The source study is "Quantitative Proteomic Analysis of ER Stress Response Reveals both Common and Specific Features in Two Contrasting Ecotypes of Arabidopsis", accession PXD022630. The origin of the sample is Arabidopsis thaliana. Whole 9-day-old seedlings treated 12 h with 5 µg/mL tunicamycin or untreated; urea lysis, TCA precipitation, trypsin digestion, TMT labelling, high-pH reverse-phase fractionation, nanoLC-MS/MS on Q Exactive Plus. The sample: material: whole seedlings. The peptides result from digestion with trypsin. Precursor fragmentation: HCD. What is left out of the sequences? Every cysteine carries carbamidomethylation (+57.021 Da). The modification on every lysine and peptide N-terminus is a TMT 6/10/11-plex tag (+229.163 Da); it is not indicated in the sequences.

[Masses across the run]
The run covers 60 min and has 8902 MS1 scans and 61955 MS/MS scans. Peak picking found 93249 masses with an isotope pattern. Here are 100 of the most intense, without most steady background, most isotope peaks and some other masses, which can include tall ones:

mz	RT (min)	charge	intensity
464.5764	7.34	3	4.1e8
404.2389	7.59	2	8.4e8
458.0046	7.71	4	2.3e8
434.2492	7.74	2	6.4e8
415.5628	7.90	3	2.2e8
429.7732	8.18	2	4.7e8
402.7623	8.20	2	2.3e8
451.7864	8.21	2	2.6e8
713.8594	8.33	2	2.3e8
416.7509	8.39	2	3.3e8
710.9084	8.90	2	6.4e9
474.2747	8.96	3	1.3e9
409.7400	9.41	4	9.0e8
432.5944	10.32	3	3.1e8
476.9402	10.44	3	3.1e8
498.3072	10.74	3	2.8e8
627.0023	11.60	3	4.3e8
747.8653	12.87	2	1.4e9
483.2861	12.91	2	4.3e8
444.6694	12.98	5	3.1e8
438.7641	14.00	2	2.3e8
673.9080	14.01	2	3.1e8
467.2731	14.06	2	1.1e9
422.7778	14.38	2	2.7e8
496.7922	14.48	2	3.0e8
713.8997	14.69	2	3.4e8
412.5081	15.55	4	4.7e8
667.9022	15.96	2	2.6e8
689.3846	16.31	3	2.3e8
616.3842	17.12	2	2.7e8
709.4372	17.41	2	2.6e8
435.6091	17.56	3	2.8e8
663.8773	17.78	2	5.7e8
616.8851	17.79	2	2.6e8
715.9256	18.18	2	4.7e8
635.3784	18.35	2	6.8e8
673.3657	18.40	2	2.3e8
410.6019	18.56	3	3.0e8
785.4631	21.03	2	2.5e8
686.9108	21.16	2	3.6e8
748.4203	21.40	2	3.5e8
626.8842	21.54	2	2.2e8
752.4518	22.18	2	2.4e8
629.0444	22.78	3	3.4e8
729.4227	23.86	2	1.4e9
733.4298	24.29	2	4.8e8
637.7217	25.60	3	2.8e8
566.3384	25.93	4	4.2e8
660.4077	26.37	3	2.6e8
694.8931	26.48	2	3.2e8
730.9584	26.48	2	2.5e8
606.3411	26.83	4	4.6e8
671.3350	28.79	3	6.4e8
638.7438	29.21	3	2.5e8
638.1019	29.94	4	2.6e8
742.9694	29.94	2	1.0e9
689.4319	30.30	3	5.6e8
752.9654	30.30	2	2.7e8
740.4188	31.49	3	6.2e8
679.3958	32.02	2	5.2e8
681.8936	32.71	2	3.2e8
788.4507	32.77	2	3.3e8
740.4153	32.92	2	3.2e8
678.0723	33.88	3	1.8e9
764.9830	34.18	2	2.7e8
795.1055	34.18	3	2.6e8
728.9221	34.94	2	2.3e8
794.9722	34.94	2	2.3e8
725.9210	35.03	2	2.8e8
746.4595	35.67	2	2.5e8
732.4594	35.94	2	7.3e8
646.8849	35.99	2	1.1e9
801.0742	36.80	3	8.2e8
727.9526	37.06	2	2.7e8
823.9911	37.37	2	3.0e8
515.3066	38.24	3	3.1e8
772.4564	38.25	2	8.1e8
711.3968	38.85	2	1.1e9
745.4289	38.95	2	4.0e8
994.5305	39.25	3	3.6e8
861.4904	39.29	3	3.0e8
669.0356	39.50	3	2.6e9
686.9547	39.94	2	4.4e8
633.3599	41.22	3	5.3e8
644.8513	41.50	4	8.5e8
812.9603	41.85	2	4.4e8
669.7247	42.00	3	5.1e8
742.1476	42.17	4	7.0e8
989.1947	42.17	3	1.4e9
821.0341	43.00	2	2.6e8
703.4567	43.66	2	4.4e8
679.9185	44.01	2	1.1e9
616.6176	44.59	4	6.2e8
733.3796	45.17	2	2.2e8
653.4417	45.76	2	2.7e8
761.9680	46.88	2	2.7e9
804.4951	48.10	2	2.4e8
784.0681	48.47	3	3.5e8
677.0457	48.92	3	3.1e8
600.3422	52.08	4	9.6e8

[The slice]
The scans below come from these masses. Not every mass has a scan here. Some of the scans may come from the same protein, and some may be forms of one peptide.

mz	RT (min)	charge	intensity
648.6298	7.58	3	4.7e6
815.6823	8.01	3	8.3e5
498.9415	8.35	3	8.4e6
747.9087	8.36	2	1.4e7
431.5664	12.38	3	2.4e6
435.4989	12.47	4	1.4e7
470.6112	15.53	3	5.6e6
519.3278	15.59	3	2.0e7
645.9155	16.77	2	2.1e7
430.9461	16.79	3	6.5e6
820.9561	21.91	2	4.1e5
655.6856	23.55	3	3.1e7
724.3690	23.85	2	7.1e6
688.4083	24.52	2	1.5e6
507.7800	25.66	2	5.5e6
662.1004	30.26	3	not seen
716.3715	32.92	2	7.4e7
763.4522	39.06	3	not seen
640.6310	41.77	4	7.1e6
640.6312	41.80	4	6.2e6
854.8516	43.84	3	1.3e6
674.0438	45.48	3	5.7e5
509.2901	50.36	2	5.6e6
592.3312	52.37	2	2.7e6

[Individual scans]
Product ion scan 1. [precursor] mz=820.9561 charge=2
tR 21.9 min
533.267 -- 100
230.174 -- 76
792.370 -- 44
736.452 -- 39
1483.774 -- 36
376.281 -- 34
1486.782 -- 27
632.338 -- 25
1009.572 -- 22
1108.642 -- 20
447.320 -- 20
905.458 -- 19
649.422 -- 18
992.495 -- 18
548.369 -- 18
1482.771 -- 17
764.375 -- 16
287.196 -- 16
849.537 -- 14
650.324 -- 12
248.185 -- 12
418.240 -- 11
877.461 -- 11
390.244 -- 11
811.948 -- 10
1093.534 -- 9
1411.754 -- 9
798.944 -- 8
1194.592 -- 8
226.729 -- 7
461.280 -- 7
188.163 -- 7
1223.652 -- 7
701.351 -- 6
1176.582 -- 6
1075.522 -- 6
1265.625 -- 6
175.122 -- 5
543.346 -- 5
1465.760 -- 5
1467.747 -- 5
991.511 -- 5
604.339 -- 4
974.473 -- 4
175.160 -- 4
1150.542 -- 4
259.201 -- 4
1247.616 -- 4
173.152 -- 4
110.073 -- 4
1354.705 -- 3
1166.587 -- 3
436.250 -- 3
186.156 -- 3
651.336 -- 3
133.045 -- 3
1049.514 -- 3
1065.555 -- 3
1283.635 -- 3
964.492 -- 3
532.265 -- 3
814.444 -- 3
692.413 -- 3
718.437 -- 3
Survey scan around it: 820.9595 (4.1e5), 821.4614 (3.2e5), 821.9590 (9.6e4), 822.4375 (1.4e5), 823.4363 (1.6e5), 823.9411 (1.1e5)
Fragment annotation:
- 376.281: y1
- 447.320: y2
- 548.369: y3
- 649.422: y4
- 736.452: y5
- 849.537: y6
- 1009.572: y7
- 1108.642: y8
- 1354.705: y10
- 287.196: b1
- 418.240: b2
- 533.267: b3
- 632.338: b4
- 792.370: b5
- 905.458: b6
- 992.495: b7
- 1093.534: b8
- 1194.592: b9
- 1265.625: b10
- 718.437: y5-H2O
- 974.473: b7-H2O
- 1075.522: b8-H2O
- 1176.582: b9-H2O
- 1247.616: b10-H2O
- 259.201: a1
- 390.244: a2
- 604.339: a4
- 764.375: a5
- 877.461: a6
- 964.492: a7
- 1065.555: a8
- 1166.587: a9
- 811.948: precursor-H2O++
- 133.045: C(cam) immonium
- 230.174: whole tag
Likeliest peptide: GMDVCISTTAK (prob. 99%)
Protein: Large ribosomal subunit protein uL5c (RPL5, O04603)

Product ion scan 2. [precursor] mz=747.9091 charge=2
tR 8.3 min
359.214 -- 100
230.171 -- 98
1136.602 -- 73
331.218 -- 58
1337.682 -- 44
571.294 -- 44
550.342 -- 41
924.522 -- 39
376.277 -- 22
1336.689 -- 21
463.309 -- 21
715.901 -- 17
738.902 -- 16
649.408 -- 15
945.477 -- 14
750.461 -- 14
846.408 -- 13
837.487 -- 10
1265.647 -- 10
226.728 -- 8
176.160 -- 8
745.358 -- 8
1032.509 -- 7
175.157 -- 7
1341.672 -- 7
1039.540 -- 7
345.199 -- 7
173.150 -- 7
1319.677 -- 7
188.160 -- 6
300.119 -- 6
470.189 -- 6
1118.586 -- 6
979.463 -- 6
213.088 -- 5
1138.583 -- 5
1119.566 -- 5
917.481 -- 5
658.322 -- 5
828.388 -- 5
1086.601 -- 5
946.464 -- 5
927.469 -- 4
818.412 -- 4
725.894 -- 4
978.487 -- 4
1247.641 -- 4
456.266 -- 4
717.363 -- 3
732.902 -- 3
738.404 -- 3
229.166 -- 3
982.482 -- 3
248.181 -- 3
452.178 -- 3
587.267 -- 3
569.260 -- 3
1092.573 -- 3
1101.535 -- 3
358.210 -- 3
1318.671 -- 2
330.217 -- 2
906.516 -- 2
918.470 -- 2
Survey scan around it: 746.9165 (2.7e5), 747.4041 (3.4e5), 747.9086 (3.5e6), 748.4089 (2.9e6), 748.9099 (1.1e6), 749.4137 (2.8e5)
Fragment annotation:
- 376.277: y1
- 463.309: y2
- 550.342: y3
- 649.408: y4
- 750.461: y5
- 837.487: y6
- 924.522: y7
- 1039.540: y8
- 1136.602: y9
- 359.214: b1
- 456.266: b2
- 571.294: b3
- 658.322: b4
- 745.358: b5
- 846.408: b6
- 945.477: b7
- 1032.509: b8
- 906.516: y7-H2O
- 1118.586: y9-H2O
- 828.388: b6-H2O
- 927.469: b7-H2O
- 1101.535: b9-H2O
- 331.218: a1
- 717.363: a5
- 818.412: a6
- 917.481: a7
- 738.902: precursor-H2O++
- 213.088: PD internal
- 300.119: PDS internal
- 587.267: PDSSTV internal
- 230.171: whole tag
- 918.470: a7 isotope
Likeliest peptide: EPDSSTVSSK (prob. 90%)
Protein: Light-harvesting complex-like protein 3 isotype 2, chloroplastic (LIL3.2, Q6NKS4)

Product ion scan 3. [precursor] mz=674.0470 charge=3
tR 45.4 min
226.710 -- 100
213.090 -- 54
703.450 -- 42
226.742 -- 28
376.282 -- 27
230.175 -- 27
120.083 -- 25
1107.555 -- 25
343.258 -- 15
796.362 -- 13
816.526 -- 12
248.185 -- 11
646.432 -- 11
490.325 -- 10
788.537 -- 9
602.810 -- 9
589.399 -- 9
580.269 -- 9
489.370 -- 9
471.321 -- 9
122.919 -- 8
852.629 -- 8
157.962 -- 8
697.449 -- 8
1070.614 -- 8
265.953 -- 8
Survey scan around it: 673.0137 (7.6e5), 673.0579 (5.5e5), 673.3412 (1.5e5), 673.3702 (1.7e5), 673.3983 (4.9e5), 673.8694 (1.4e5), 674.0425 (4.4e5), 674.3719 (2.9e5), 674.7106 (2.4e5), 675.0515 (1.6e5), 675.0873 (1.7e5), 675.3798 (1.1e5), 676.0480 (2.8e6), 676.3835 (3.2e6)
Fragment annotation:
- 580.269: y4
- 796.362: y6
- 1107.555: y9
- 602.810: y10++
- 343.258: b1
- 490.325: b2
- 589.399: b3
- 646.432: b4
- 703.450: b5
- 816.526: b6
- 788.537: a6
- 120.083: F immonium
- 230.175: whole tag
Likeliest peptide: IFVGGLPPTLTDEEFR (prob. 99%)
Protein: Heterogeneous nuclear ribonucleoprotein 1 (RNP1, Q8W034)

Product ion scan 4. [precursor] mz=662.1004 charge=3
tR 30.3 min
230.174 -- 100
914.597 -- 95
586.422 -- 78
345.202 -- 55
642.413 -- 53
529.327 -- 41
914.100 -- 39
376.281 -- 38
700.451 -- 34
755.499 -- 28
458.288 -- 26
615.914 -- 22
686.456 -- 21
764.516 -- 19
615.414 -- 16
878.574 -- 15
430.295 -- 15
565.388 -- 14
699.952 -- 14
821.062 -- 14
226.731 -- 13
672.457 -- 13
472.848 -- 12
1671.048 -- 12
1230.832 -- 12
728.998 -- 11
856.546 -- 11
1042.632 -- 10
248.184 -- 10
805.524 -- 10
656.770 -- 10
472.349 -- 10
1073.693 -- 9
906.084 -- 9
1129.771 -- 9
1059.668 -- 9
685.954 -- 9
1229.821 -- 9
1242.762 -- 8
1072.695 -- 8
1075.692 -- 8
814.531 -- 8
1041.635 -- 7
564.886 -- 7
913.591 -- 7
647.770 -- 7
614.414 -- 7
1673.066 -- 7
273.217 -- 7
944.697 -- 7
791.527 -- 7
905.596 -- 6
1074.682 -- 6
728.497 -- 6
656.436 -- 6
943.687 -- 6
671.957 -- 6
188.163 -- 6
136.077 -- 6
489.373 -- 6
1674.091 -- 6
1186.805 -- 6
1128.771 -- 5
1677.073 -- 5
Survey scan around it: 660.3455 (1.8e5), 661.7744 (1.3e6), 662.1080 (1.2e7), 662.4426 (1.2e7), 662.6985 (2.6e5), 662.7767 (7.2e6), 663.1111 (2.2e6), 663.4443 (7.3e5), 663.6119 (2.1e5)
Fragment annotation:
- 376.281: y1
- 489.373: y2
- 586.422: y3
- 943.687: y4
- 472.349: y4++
- 1128.771: y6
- 564.886: y6++
- 1229.821: y7
- 615.414: y7++
- 671.957: y8++
- 728.497: y9++
- 345.202: b1
- 458.288: b2
- 529.327: b3
- 642.413: b4
- 755.499: b5
- 856.546: b6
- 1041.635: b8
- 699.952: b9++
- 430.295: a2
- 614.414: a4
- 656.436: precursor-NH3+++
- 230.174: whole tag
- 615.914: y7++ isotope
- 656.770: precursor-NH3+++ isotope
- 728.998: y9++ isotope
- 944.697: y4 isotope
- 1230.832: y7 isotope
Likeliest peptide: DIALITGQKPIK (prob. 99%)
Protein: Large ribosomal subunit protein uL5c (RPL5, O04603)

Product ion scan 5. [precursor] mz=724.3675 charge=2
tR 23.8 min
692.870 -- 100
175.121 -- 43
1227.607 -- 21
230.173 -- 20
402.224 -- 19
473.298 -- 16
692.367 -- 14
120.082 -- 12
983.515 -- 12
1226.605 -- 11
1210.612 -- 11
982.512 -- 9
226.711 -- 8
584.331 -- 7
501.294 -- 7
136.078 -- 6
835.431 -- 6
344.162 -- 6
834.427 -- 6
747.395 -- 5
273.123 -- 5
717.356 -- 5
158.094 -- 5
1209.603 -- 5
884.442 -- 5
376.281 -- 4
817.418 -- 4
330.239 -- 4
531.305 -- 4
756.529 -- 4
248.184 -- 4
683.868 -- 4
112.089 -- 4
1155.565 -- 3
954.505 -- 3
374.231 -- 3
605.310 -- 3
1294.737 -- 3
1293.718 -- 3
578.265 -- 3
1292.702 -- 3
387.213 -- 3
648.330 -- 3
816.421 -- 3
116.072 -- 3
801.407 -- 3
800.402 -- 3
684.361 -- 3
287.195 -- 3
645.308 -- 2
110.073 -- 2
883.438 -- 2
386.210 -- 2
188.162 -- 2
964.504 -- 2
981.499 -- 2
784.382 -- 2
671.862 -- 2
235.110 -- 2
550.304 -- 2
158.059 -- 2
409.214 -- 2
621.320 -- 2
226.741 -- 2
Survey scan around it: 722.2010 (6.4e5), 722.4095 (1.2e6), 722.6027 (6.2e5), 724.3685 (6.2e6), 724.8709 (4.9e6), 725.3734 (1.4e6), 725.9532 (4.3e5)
Fragment annotation:
- 175.121: y1
- 550.304: y4
- 800.402: y6
- 287.195: b1
- 402.224: b2
- 501.294: b3
- 648.330: b4
- 158.094: y1-NH3
- 273.123: y2-NH3
- 386.210: y3-NH3
- 883.438: y7-CH4SO
- 982.512: y8-CH4SO
- 584.331: b4-CH4SO
- 747.395: b5-CH4SO
- 834.427: b6-CH4SO
- 981.499: b7-CH4SO
- 1209.603: b9-CH4SO
- 374.231: a2
- 473.298: a3
- 692.367: precursor-CH4SO++
- 112.089: R-NH3 immonium
- 120.082: F immonium
- 136.078: Y immonium
- 230.173: whole tag
- 835.431: b6-CH4SO isotope
Likeliest peptide: GDVM(ox)YSFLDR (prob. 99%)
Protein: Large ribosomal subunit protein uL5c (RPL5, O04603)

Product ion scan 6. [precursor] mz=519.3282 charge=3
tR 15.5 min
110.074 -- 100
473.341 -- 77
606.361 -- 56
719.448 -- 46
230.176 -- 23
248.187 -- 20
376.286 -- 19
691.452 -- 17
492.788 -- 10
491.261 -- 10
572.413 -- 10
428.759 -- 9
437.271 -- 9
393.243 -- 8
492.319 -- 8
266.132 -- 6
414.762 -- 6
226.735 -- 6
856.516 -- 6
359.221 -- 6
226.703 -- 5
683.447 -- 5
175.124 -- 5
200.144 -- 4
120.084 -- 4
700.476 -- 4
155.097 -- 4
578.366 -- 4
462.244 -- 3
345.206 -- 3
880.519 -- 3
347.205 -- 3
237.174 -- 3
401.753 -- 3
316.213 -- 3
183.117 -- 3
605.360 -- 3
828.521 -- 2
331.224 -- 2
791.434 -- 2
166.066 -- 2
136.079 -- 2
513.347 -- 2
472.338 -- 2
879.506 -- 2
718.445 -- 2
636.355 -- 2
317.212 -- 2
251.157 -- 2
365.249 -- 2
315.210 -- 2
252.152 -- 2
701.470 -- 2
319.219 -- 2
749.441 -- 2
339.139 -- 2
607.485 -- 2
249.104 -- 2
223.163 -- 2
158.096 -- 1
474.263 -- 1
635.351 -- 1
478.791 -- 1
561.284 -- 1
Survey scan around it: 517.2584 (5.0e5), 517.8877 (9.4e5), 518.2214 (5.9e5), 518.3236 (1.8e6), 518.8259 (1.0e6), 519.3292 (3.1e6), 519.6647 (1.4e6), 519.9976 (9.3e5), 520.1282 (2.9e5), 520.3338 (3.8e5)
Fragment annotation:
- 376.286: y1
- 473.341: y2
- 237.174: y2++
- 572.413: y3
- 700.476: y4
- 393.243: b1
- 492.319: b2
- 606.361: b3
- 719.448: b4
- 856.516: b5
- 428.759: b5++
- 492.788: b6++
- 683.447: y4-NH3
- 365.249: a1
- 578.366: a3
- 691.452: a4
- 828.521: a5
- 223.163: IH-CO internal
- 251.157: IH internal
- 266.132: HQ internal
- 110.074: H immonium
- 136.079: Y immonium
- 230.176: whole tag
- 701.470: y4 isotope
Likeliest peptide: YVNIHQVPK (prob. 99%)
Protein: Large ribosomal subunit protein uL5c (RPL5, O04603)

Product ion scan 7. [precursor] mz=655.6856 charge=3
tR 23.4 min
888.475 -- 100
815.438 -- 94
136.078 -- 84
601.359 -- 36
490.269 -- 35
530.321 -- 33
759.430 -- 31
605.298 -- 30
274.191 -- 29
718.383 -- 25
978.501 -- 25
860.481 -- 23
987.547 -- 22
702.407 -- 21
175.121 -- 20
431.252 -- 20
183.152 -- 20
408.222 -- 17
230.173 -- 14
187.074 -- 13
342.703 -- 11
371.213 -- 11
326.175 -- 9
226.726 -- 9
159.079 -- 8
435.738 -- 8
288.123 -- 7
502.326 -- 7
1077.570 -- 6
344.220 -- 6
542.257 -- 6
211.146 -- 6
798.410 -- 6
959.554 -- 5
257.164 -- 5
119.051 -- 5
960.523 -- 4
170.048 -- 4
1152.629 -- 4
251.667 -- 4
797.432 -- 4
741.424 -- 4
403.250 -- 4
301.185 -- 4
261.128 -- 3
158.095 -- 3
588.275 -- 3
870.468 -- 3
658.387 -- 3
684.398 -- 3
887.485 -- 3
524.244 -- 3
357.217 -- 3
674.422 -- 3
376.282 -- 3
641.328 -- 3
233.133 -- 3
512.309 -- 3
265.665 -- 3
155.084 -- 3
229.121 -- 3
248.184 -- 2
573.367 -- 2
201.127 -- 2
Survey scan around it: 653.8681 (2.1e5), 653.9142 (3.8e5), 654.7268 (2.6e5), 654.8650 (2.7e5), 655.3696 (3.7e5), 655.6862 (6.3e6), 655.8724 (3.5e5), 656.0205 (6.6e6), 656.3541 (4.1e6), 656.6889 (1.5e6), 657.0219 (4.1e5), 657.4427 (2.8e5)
Fragment annotation:
- 175.121: y1
- 274.191: y2
- 490.269: y4
- 605.298: y5
- 718.383: y6
- 815.438: y7
- 408.222: y7++
- 978.501: y8
- 1077.570: y9
- 344.220: b1
- 431.252: b2
- 530.321: b3
- 601.359: b4
- 702.407: b5
- 759.430: b6
- 888.475: b7
- 987.547: b8
- 158.095: y1-NH3
- 257.164: y2-NH3
- 588.275: y5-NH3
- 797.432: y7-H2O
- 798.410: y7-NH3
- 512.309: b3-H2O
- 684.398: b5-H2O
- 741.424: b6-H2O
- 870.468: b7-H2O
- 502.326: a3
- 573.367: a4
- 674.422: a5
- 860.481: a7
- 959.554: a8
- 159.079: TG internal
- 183.152: PL-CO internal
- 187.074: GE internal
- 201.127: EV-CO internal
- 211.146: PL internal
- 229.121: EV internal
- 233.133: YP-CO internal
- 261.128: YP internal
- 288.123: TGE internal
- 326.175: PLD internal
- 542.257: PLDSE internal
- 641.328: PLDSEV internal
- 136.078: Y immonium
- 230.173: whole tag
Likeliest peptide: NSVATGEVYPLDSEVR (prob. 99%)
Protein: 3-isopropylmalate dehydratase small subunit 1 (SSU1, Q9ZW85)

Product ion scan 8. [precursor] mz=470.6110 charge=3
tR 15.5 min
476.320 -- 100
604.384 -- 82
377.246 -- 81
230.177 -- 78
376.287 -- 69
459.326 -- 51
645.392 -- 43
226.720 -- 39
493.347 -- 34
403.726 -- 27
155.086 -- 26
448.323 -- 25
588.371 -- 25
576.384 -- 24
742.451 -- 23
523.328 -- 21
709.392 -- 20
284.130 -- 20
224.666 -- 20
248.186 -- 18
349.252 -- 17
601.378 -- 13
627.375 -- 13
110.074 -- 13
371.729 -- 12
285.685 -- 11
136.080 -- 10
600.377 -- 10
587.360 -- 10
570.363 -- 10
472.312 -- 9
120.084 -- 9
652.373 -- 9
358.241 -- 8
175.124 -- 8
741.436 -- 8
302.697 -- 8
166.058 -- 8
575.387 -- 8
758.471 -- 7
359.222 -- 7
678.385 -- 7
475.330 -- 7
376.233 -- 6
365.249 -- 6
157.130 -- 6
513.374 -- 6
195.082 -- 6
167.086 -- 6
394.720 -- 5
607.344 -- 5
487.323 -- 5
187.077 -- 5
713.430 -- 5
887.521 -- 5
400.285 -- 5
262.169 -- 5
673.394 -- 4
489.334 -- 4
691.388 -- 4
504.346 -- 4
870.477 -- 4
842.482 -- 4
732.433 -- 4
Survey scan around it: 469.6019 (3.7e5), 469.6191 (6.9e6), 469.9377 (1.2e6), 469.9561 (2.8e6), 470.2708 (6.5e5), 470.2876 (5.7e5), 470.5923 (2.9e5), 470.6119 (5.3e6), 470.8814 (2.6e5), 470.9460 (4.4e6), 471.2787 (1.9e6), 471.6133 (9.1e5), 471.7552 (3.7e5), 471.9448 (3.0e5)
Fragment annotation:
- 376.287: y1
- 523.328: y2
- 262.169: y2++
- 652.373: y3
- 709.392: y4
- 403.726: y5++
- 377.246: b1
- 476.320: b2
- 604.384: b3
- 758.471: b5
- 459.326: y2-CH4SO
- 588.371: y3-CH4SO
- 645.392: y4-CH4SO
- 691.388: y4-H2O
- 742.451: y5-CH4SO
- 371.729: y5-CH4SO++
- 394.720: y5-H2O++
- 587.360: b3-NH3
- 741.436: b5-NH3
- 870.477: b6-NH3
- 349.252: a1
- 448.323: a2
- 576.384: a3
- 155.086: PG internal
- 187.077: GE internal
- 284.130: PGE internal
- 120.084: F immonium
- 230.177: whole tag
Likeliest peptide: FVQPGEM(ox)K (prob. 99%)
Protein: 3-isopropylmalate dehydratase small subunit 1 (SSU1, Q9ZW85)

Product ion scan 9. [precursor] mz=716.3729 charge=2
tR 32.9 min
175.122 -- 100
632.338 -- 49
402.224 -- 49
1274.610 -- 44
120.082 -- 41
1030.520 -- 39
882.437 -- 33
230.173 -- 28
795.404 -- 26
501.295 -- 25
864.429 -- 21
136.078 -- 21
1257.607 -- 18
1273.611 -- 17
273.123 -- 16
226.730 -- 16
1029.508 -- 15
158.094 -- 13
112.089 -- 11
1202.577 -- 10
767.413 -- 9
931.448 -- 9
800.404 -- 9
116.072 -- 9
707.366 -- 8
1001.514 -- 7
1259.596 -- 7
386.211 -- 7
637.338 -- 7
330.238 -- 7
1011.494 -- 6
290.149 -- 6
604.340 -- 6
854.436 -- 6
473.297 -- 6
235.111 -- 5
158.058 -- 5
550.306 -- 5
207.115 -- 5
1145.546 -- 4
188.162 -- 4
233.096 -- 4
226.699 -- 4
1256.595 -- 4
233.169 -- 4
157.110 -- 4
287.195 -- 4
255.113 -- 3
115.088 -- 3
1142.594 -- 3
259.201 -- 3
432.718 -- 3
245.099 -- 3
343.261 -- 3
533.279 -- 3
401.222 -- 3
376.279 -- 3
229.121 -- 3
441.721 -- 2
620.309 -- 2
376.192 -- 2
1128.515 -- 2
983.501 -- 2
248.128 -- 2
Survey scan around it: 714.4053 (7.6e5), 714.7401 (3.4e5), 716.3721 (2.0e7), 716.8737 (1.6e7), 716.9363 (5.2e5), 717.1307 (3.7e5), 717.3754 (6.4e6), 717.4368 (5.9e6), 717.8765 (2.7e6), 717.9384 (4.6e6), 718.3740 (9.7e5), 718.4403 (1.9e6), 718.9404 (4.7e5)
Relative to scan 5, the neutral mass is about 15.99 Da lighter. The peaks in common include that scan's b1, b2, b3, y1, y4 and y6. Shifted by that mass: scan 5's b4 to 632.338.
Fragment annotation:
- 175.122: y1
- 290.149: y2
- 550.306: y4
- 637.338: y5
- 800.404: y6
- 931.448: y7
- 1030.520: y8
- 1145.546: y9
- 287.195: b1
- 402.224: b2
- 501.295: b3
- 632.338: b4
- 795.404: b5
- 882.437: b6
- 1029.508: b7
- 1142.594: b8
- 157.110: y1-H2O
- 158.094: y1-NH3
- 273.123: y2-NH3
- 386.211: y3-NH3
- 533.279: y4-NH3
- 620.309: y5-NH3
- 1128.515: y9-NH3
- 864.429: b6-H2O
- 1011.494: b7-H2O
- 259.201: a1
- 473.297: a3
- 604.340: a4
- 767.413: a5
- 854.436: a6
- 1001.514: a7
- 707.366: precursor-H2O++
- 207.115: SF-CO internal
- 229.121: LD internal
- 235.111: SF internal
- 376.192: FLD internal
- 112.089: R-NH3 immonium
- 120.082: F immonium
- 136.078: Y immonium
- 230.173: whole tag
Likeliest peptide: GDVMYSFLDR (prob. 99%)
Protein: Large ribosomal subunit protein uL5c (RPL5, O04603)

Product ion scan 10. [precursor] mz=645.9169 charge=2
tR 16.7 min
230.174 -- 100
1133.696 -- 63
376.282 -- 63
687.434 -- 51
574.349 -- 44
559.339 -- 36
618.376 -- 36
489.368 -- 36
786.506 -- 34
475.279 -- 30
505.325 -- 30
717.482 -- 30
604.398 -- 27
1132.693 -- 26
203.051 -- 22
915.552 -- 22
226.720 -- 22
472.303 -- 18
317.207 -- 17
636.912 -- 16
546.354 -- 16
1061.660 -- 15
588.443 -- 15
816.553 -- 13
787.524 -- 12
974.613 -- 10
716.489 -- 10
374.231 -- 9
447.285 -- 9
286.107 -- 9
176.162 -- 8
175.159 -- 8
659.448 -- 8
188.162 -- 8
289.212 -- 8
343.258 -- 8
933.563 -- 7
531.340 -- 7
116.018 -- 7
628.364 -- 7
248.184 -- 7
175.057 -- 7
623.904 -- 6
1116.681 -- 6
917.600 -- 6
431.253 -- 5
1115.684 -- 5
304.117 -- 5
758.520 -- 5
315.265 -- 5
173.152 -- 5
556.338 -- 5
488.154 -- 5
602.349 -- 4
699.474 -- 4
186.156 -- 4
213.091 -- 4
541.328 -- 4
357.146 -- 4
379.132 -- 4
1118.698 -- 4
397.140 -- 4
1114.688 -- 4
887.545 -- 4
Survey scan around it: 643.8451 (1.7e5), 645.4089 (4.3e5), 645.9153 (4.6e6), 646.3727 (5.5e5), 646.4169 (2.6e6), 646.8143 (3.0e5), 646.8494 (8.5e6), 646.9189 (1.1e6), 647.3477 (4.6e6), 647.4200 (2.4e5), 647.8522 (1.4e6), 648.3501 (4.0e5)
Fragment annotation:
- 376.282: y1
- 505.325: y2
- 604.398: y3
- 717.482: y4
- 816.553: y5
- 917.600: y6
- 317.207: b1
- 374.231: b2
- 475.279: b3
- 574.349: b4
- 687.434: b5
- 786.506: b6
- 915.552: b7
- 699.474: y4-H2O
- 556.338: b4-H2O
- 289.212: a1
- 447.285: a3
- 546.354: a4
- 659.448: a5
- 758.520: a6
- 887.545: a7
- 636.912: precursor-H2O++
- 230.174: whole tag
Likeliest peptide: SGTVLVEK (prob. 99%)
Protein: Large ribosomal subunit protein uL5c (RPL5, O04603)

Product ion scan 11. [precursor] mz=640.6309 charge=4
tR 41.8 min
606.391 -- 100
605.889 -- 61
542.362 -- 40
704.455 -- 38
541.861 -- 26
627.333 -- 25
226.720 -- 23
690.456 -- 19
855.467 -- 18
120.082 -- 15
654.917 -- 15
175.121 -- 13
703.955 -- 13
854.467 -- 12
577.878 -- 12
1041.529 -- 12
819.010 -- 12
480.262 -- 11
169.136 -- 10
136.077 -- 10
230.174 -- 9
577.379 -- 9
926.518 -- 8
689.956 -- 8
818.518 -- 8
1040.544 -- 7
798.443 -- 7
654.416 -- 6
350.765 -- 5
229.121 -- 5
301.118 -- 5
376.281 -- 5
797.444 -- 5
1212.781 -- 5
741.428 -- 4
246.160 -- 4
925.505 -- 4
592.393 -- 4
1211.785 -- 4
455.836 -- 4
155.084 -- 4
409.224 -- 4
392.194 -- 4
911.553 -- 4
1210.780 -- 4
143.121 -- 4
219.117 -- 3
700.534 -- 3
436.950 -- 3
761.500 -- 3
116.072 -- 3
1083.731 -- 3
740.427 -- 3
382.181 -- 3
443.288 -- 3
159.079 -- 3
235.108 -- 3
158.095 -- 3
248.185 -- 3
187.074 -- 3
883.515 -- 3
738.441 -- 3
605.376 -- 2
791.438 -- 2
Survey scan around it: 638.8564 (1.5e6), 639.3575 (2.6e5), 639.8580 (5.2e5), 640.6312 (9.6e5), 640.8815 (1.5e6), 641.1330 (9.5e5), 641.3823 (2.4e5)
Fragment annotation:
- 175.121: y1
- 246.160: y2
- 409.224: y3
- 480.262: y4
- 627.333: y5
- 740.427: y6
- 797.444: y7
- 854.467: y8
- 925.505: y9
- 1040.544: y10
- 700.534: b2
- 350.765: b2++
- 455.836: b4++
- 541.861: b6++
- 577.379: b7++
- 1210.780: b8
- 605.889: b8++
- 654.416: b9++
- 703.955: b10++
- 158.095: y1-NH3
- 392.194: y3-NH3
- 301.118: GDAG internal
- 382.181: FAY internal
- 120.082: F immonium
- 136.077: Y immonium
- 230.174: whole tag
- 577.878: b7++ isotope
- 1211.785: b8 isotope
- 1212.781: b8 2nd isotope
Likeliest peptide: LKPIGDAGPVIDAGGIFAYAR (prob. 65%); or LKPLGDAGPVIDAGGIFAYAR (prob. 35%)
Protein: 3-isopropylmalate dehydratase small subunit 1 (SSU1, Q9ZW85) (or a close relative)

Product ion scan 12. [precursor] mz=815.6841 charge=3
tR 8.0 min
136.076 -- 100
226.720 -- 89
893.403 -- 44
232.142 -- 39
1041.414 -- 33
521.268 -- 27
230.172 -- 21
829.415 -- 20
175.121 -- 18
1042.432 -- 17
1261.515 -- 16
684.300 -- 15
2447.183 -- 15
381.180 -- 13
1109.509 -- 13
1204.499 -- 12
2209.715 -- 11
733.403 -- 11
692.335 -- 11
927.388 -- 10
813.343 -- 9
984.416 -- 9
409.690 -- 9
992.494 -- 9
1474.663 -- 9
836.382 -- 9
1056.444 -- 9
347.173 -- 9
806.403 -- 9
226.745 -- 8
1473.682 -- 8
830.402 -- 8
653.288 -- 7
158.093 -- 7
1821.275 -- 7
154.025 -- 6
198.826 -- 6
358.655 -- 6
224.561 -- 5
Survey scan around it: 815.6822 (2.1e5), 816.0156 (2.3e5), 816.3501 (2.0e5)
Fragment annotation:
- 175.121: y1
- 232.142: y2
- 347.173: y3
- 684.300: y6
- 813.343: y7
- 927.388: y8
- 984.416: y9
- 1204.499: y11
- 1261.515: y12
- 521.268: b3
- 692.335: b6
- 836.382: b8
- 893.403: b9
- 158.093: y1-NH3
- 829.415: b9-CH4SO
- 136.076: Y immonium
- 230.172: whole tag
Likeliest peptide: SM(ox)GGGGSGGYQGYGGNESSYDGR (prob. 99%)
Protein: Heterogeneous nuclear ribonucleoprotein 1 (RNP1, Q8W034)

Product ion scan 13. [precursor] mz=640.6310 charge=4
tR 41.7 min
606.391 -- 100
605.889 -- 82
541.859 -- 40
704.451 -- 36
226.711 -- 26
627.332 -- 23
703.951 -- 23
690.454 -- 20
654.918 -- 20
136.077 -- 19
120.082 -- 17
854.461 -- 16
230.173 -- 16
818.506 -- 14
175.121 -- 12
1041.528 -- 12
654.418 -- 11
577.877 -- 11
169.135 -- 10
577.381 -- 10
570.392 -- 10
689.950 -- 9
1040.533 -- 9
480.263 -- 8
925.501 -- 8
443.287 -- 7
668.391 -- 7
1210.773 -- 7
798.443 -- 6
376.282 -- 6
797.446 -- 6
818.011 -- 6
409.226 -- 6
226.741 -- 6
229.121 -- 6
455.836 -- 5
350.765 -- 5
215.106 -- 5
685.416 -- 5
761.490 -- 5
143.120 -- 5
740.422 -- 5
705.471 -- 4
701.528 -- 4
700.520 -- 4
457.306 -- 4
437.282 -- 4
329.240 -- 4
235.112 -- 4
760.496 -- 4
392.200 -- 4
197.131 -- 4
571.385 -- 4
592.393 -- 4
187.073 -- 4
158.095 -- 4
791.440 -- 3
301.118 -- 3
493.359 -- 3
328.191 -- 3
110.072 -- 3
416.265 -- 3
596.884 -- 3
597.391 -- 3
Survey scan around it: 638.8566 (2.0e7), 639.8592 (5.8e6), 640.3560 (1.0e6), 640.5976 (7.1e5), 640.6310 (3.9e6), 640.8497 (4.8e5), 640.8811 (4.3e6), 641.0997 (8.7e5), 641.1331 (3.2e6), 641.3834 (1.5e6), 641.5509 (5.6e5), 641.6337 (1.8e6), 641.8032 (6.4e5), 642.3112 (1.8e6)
Fragment annotation:
- 175.121: y1
- 409.226: y3
- 480.263: y4
- 627.332: y5
- 740.422: y6
- 797.446: y7
- 854.461: y8
- 925.501: y9
- 1040.533: y10
- 700.520: b2
- 350.765: b2++
- 455.836: b4++
- 541.859: b6++
- 577.381: b7++
- 1210.773: b8
- 605.889: b8++
- 654.418: b9++
- 703.951: b10++
- 760.496: b11++
- 818.011: b12++
- 158.095: y1-NH3
- 392.200: y3-NH3
- 596.884: b8-H2O++
- 169.135: PV-CO internal
- 187.073: DA internal
- 197.131: PV internal
- 229.121: ID internal
- 235.112: AY internal
- 301.118: GDAG internal
- 328.191: VID internal
- 120.082: F immonium
- 136.077: Y immonium
- 230.173: whole tag
- 577.877: b7++ isotope
- 597.391: b8-H2O++ isotope
- 606.391: b8++ isotope
- 704.451: b10++ isotope
- 798.443: y7 isotope
Likeliest peptide: LKPIGDAGPVIDAGGIFAYAR (prob. 65%); or LKPLGDAGPVIDAGGIFAYAR (prob. 35%)
Protein: 3-isopropylmalate dehydratase small subunit 1 (SSU1, Q9ZW85) (or a close relative)

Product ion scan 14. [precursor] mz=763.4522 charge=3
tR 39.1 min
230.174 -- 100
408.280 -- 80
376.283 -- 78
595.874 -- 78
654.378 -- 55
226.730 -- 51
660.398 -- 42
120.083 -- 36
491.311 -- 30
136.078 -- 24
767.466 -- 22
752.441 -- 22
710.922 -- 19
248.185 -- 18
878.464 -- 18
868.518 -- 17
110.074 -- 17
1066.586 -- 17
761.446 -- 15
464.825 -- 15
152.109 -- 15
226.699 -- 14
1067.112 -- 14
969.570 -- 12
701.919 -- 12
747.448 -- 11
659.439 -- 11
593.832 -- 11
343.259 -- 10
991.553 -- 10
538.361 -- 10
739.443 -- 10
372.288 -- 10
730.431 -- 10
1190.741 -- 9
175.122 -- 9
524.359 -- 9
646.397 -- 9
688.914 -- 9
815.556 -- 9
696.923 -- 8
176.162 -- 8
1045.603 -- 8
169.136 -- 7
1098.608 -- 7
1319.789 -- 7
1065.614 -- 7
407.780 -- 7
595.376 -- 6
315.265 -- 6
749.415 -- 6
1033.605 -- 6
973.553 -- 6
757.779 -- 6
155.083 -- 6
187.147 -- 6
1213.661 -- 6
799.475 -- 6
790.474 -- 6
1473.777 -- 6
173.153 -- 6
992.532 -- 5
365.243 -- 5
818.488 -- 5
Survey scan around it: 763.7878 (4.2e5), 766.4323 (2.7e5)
Fragment annotation:
- 376.283: y1
- 491.311: y2
- 654.378: y3
- 767.466: y4
- 868.518: y5
- 969.570: y6
- 1098.608: y7
- 973.553: y12++
- 343.259: b1
- 815.556: b3
- 408.280: b3++
- 464.825: b4++
- 538.361: b5++
- 1190.741: b6
- 595.874: b6++
- 1319.789: b7
- 660.398: b7++
- 710.922: b8++
- 761.446: b9++
- 701.919: b8-H2O++
- 752.441: b9-H2O++
- 315.265: a1
- 757.779: precursor-NH3+++
- 120.083: F immonium
- 136.078: Y immonium
- 230.174: whole tag
Likeliest peptide: LKDLFDETTLYDK (prob. 99%)
Protein: Light-harvesting complex-like protein 3 isotype 2, chloroplastic (LIL3.2, Q6NKS4)

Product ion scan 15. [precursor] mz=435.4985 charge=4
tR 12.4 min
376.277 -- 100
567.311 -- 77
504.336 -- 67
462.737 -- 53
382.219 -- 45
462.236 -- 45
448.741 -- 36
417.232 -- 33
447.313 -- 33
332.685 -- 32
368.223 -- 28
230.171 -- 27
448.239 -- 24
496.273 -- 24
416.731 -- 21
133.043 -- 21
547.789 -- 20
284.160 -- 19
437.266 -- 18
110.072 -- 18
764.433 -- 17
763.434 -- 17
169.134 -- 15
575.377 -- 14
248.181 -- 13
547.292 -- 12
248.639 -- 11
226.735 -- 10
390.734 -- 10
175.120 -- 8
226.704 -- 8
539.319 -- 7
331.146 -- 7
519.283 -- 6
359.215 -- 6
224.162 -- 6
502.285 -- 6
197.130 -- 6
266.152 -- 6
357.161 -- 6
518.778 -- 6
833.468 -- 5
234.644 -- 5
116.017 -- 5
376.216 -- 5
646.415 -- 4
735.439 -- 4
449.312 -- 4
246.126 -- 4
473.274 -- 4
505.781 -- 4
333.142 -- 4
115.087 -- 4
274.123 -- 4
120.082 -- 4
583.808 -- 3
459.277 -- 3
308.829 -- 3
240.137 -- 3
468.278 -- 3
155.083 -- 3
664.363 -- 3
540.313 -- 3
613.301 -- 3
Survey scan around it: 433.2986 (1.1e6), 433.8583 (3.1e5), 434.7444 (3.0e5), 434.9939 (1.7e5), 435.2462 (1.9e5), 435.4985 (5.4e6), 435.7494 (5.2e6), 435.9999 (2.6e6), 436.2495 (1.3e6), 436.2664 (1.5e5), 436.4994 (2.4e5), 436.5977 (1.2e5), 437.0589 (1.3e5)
Fragment annotation:
- 376.277: y1
- 447.313: y2
- 224.162: y2++
- 504.336: y3
- 575.377: y4
- 646.415: y5
- 359.215: b1
- 496.273: b2
- 248.639: b2++
- 567.311: b3
- 284.160: b3++
- 664.363: b4
- 332.685: b4++
- 763.434: b5
- 382.219: b5++
- 462.236: b6++
- 518.778: b7++
- 547.292: b8++
- 468.278: a2
- 539.319: a3
- 735.439: a5
- 169.134: PV-CO internal
- 197.130: PV internal
- 246.126: CL-CO internal
- 274.123: CL internal
- 331.146: CLG internal
- 357.161: PVC internal
- 110.072: H immonium
- 133.043: C(cam) immonium
- 230.171: whole tag
- 519.283: b7++ isotope
- 540.313: a3 isotope
Likeliest peptide: EHAPVCLGAAGAK (prob. 90%)
Protein: 3-isopropylmalate dehydratase small subunit 1 (SSU1, Q9ZW85) (or a close relative)

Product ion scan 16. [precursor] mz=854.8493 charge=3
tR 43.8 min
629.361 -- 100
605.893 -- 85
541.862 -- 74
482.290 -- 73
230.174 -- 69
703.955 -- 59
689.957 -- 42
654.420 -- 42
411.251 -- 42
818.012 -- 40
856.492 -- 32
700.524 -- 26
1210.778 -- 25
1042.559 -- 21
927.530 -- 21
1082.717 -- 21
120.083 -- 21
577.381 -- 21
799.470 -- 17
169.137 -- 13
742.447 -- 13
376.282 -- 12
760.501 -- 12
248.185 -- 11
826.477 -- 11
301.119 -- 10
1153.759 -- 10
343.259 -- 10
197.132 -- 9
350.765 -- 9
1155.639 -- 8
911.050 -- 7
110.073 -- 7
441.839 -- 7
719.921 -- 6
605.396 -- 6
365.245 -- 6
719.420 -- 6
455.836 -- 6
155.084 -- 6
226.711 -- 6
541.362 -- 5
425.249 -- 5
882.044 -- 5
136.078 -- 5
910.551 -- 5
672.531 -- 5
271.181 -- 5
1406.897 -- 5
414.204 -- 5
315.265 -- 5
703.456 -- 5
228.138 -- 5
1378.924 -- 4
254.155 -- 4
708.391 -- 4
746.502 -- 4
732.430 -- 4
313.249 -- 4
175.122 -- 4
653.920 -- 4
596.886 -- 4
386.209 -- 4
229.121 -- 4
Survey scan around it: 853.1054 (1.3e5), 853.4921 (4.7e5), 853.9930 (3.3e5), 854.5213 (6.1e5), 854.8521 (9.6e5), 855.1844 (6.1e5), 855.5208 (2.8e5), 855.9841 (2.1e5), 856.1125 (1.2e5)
Fragment annotation:
- 175.122: y1
- 343.259: b1
- 700.524: b2
- 350.765: b2++
- 455.836: b4++
- 1082.717: b6
- 541.862: b6++
- 1153.759: b7
- 577.381: b7++
- 1210.778: b8
- 605.893: b8++
- 654.420: b9++
- 1406.897: b10
- 703.955: b10++
- 760.501: b11++
- 818.012: b12++
- 882.044: b14++
- 910.551: b15++
- 596.886: b8-H2O++
- 315.265: a1
- 672.531: a2
- 1378.924: a10
- 155.084: GP internal
- 169.137: PV-CO internal
- 197.132: PV internal
- 228.138: GGI internal
- 229.121: ID internal
- 254.155: GPV internal
- 301.119: GDAG internal
- 425.249: PVID internal
- 120.083: F immonium
- 136.078: Y immonium
- 230.174: whole tag
- 911.050: b15++ isotope
Likeliest peptide: LKPIGDAGPVIDAGGIFAYAR with an M+3 precursor (prob. 70%); or LKPLGDAGPVIDAGGIFAYAR with an M+3 precursor (prob. 25%)
Protein: 3-isopropylmalate dehydratase small subunit 1 (SSU1, Q9ZW85) (or a close relative)

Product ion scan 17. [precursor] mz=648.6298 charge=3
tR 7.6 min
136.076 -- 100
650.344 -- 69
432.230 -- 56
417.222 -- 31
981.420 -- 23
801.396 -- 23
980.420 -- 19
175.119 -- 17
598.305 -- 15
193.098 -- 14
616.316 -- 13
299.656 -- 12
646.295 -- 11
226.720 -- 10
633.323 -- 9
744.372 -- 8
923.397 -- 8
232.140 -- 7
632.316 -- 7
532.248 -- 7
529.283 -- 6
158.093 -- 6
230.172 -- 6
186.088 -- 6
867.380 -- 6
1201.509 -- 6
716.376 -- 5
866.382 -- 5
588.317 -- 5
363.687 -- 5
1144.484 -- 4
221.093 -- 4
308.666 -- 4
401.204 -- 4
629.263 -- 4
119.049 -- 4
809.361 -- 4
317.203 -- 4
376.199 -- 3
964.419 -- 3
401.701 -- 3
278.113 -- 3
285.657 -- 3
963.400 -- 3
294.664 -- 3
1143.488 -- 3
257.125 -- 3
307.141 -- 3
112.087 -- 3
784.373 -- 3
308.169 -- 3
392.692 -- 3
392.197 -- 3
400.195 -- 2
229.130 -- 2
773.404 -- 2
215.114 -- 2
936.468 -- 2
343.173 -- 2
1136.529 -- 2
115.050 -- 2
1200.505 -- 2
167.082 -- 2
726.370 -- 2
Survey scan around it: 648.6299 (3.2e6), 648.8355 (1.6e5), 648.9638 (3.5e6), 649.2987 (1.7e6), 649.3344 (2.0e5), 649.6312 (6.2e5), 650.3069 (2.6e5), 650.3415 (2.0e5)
Fragment annotation:
- 175.119: y1
- 232.140: y2
- 417.222: y4
- 532.248: y5
- 646.295: y6
- 809.361: y7
- 866.382: y8
- 923.397: y9
- 980.420: y10
- 1143.488: y11
- 1200.505: y12
- 317.203: b1
- 432.230: b2
- 529.283: b3
- 616.316: b4
- 744.372: b5
- 801.396: b6
- 158.093: y1-NH3
- 215.114: y2-NH3
- 343.173: y3-NH3
- 400.195: y4-NH3
- 629.263: y6-NH3
- 963.400: y10-NH3
- 598.305: b4-H2O
- 726.370: b5-H2O
- 784.373: b6-NH3
- 588.317: a4
- 716.376: a5
- 773.404: a6
- 115.050: GG internal
- 186.088: QG internal
- 193.098: GY-CO internal
- 221.093: GY internal
- 278.113: YN internal
- 112.087: R-NH3 immonium
- 136.076: Y immonium
- 230.172: whole tag
- 867.380: y8 isotope
- 964.419: y10-NH3 isotope
Likeliest peptide: SDPSQGYGGGYNDGQGR (prob. 90%)
Protein: Heterogeneous nuclear ribonucleoprotein 1 (RNP1, Q8W034)

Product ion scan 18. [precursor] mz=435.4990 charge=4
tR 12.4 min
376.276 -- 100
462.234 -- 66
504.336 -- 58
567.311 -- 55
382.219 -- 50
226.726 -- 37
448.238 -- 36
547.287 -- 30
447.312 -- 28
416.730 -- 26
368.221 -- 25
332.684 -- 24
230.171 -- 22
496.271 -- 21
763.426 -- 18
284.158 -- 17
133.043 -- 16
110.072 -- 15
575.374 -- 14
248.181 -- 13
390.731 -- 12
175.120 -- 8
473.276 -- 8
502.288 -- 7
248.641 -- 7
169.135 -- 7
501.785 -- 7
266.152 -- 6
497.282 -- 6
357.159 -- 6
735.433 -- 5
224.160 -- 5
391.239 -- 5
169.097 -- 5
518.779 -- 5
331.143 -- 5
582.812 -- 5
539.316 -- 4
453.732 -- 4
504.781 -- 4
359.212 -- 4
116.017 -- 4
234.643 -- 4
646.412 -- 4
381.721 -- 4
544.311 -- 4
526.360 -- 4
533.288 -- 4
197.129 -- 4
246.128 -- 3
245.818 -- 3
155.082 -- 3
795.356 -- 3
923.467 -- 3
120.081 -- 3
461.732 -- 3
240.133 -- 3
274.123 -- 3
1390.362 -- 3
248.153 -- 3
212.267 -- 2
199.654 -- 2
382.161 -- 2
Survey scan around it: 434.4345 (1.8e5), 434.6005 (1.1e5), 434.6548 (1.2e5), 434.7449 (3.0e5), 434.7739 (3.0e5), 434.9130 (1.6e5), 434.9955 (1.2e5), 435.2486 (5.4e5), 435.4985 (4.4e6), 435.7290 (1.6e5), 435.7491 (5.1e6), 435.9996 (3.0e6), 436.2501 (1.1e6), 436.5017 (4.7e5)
Same precursor as scan 15 and at about the same time. Shared peaks include scan 15's b7++, b8++, y1, y2, y2++, y3, y4 and y5.
Fragment annotation:
- 376.276: y1
- 447.312: y2
- 224.160: y2++
- 504.336: y3
- 575.374: y4
- 646.412: y5
- 359.212: b1
- 496.271: b2
- 248.641: b2++
- 567.311: b3
- 284.158: b3++
- 332.684: b4++
- 763.426: b5
- 382.219: b5++
- 923.467: b6
- 462.234: b6++
- 518.779: b7++
- 547.287: b8++
- 582.812: b9++
- 539.316: a3
- 735.433: a5
- 169.097: AP internal
- 169.135: PV-CO internal
- 197.129: PV internal
- 246.128: CL-CO internal
- 274.123: CL internal
- 331.143: CLG internal
- 357.159: PVC internal
- 110.072: H immonium
- 133.043: C(cam) immonium
- 230.171: whole tag
- 497.282: b2 isotope
Likeliest peptide: EHAPVCLGAAGAK (prob. 90%)
Protein: 3-isopropylmalate dehydratase small subunit 1 (SSU1, Q9ZW85) (or a close relative)

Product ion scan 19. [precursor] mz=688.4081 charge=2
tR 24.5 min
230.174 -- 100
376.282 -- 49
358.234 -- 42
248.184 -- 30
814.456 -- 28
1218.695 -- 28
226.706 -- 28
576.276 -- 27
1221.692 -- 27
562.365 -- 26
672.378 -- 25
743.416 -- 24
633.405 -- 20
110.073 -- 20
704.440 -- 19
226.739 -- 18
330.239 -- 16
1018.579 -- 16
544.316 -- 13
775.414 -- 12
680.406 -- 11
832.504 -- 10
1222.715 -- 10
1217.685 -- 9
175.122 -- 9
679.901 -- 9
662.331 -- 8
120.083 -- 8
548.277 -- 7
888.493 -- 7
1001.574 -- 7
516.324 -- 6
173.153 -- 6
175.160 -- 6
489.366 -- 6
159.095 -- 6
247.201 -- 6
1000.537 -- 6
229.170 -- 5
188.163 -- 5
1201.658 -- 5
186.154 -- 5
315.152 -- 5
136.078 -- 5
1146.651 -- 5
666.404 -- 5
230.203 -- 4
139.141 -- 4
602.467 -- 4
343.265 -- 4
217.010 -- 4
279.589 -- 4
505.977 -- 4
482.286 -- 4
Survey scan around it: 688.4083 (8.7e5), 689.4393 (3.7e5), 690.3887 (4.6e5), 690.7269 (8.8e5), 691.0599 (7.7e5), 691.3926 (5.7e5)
Fragment annotation:
- 376.282: y1
- 562.365: y2
- 633.405: y3
- 704.440: y4
- 832.504: y5
- 1018.579: y6
- 358.234: b1
- 544.316: b2
- 672.378: b3
- 743.416: b4
- 814.456: b5
- 1000.537: b6
- 330.239: a1
- 516.324: a2
- 679.901: precursor-NH3++
- 315.152: WQ internal
- 159.095: W immonium
- 230.174: whole tag
- 680.406: precursor-NH3++ isotope
Likeliest peptide: QWQAAWK (prob. 99%)
Protein: Light-harvesting complex-like protein 3 isotype 2, chloroplastic (LIL3.2, Q6NKS4) (or a close relative)
Likely co-fragmented peptide: SCNALLLK (2+, m/z 688.93): y2 489.366, b4 662.331, b5 775.414, b6 888.493, b7 1001.574

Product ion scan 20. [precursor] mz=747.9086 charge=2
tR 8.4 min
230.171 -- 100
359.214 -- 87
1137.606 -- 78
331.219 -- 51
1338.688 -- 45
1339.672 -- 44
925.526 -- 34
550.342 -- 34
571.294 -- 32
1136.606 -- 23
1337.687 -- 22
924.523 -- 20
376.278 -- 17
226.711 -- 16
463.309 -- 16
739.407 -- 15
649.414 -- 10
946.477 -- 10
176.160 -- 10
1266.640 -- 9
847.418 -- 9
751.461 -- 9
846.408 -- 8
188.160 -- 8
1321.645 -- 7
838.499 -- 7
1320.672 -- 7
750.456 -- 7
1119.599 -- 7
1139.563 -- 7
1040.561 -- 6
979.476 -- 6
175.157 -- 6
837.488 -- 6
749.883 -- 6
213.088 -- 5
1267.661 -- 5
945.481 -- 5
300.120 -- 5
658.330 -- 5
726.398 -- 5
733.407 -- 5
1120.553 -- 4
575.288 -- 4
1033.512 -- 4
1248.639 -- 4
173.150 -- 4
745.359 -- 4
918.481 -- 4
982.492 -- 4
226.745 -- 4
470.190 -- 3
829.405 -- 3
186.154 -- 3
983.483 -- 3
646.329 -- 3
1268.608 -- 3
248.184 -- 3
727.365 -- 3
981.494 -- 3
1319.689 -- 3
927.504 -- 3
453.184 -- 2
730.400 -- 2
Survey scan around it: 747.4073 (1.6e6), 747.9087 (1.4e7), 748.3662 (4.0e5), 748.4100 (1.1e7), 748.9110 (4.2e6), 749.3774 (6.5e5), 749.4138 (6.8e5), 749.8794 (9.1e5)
Same precursor as scan 2 and at about the same time. Shared peaks include that scan's y1, y2, y3, y4, y5, y6, y7 and y9.
Fragment annotation:
- 376.278: y1
- 463.309: y2
- 550.342: y3
- 649.414: y4
- 750.456: y5
- 837.488: y6
- 924.523: y7
- 1136.606: y9
- 359.214: b1
- 571.294: b3
- 658.330: b4
- 745.359: b5
- 846.408: b6
- 945.481: b7
- 331.219: a1
- 300.120: PDS internal
- 230.171: whole tag
- 847.418: b6 isotope
Likeliest peptide: EPDSSTVSSK (prob. 90%)
Protein: Light-harvesting complex-like protein 3 isotype 2, chloroplastic (LIL3.2, Q6NKS4)

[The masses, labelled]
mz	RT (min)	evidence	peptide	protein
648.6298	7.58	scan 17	SDPSQGYGGGYNDGQGR	RNP1
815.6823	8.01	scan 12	SM(ox)GGGGSGGYQGYGGNESSYDGR	RNP1
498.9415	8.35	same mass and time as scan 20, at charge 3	EPDSSTVSSK	LIL3.2
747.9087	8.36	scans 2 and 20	EPDSSTVSSK	LIL3.2
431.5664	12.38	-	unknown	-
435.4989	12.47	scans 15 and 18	EHAPVCLGAAGAK	SSU1 (or a close relative)
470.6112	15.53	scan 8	FVQPGEM(ox)K	SSU1
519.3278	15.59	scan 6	YVNIHQVPK	RPL5
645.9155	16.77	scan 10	SGTVLVEK	RPL5
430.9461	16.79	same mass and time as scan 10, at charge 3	SGTVLVEK	RPL5
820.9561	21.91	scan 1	GMDVCISTTAK	RPL5
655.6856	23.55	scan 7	NSVATGEVYPLDSEVR	SSU1
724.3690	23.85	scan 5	GDVM(ox)YSFLDR	RPL5
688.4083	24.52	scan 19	QWQAAWK	LIL3.2 (or a close relative)
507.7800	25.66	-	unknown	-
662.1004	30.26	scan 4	DIALITGQKPIK	RPL5
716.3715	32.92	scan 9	GDVMYSFLDR	RPL5
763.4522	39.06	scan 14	LKDLFDETTLYDK	LIL3.2
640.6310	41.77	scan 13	LKPIGDAGPVIDAGGIFAYAR (I or L uncertain)	SSU1 (or a close relative)
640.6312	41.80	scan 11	LKPIGDAGPVIDAGGIFAYAR (I or L uncertain)	SSU1 (or a close relative)
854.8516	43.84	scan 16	LKPIGDAGPVIDAGGIFAYAR with an M+3 precursor (I or L uncertain)	SSU1 (or a close relative)
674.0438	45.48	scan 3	IFVGGLPPTLTDEEFR	RNP1
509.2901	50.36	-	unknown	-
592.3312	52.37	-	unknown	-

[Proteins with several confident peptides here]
- Scans 1, 4, 5, 6, 9 and 10: 5 peptides of Large ribosomal subunit protein uL5c (RPL5, O04603). These scans cover residues 43-50, 77-85, 111-122, 148-157 and 206-216 of its 262 residues.
- Scans 2, 14, 19 and 20: 3 peptides of Light-harvesting complex-like protein 3 isotype 2, chloroplastic (LIL3.2, Q6NKS4). These scans cover residues 228-257 of its 258 residues. 1 of the peptides could also come from a close relative.
- Scans 3, 12 and 17: 3 peptides of Heterogeneous nuclear ribonucleoprotein 1 (RNP1, Q8W034). These scans cover residues 112-127, 198-220 and 392-408 of its 411 residues.
- Scans 7, 8, 11, 13, 15, 16 and 18: 4 peptides of 3-isopropylmalate dehydratase small subunit 1 (SSU1, Q9ZW85). These scans cover residues 121-128, 147-159, 173-188 and 221-241 of its 251 residues. 2 of the peptides could also come from a close relative.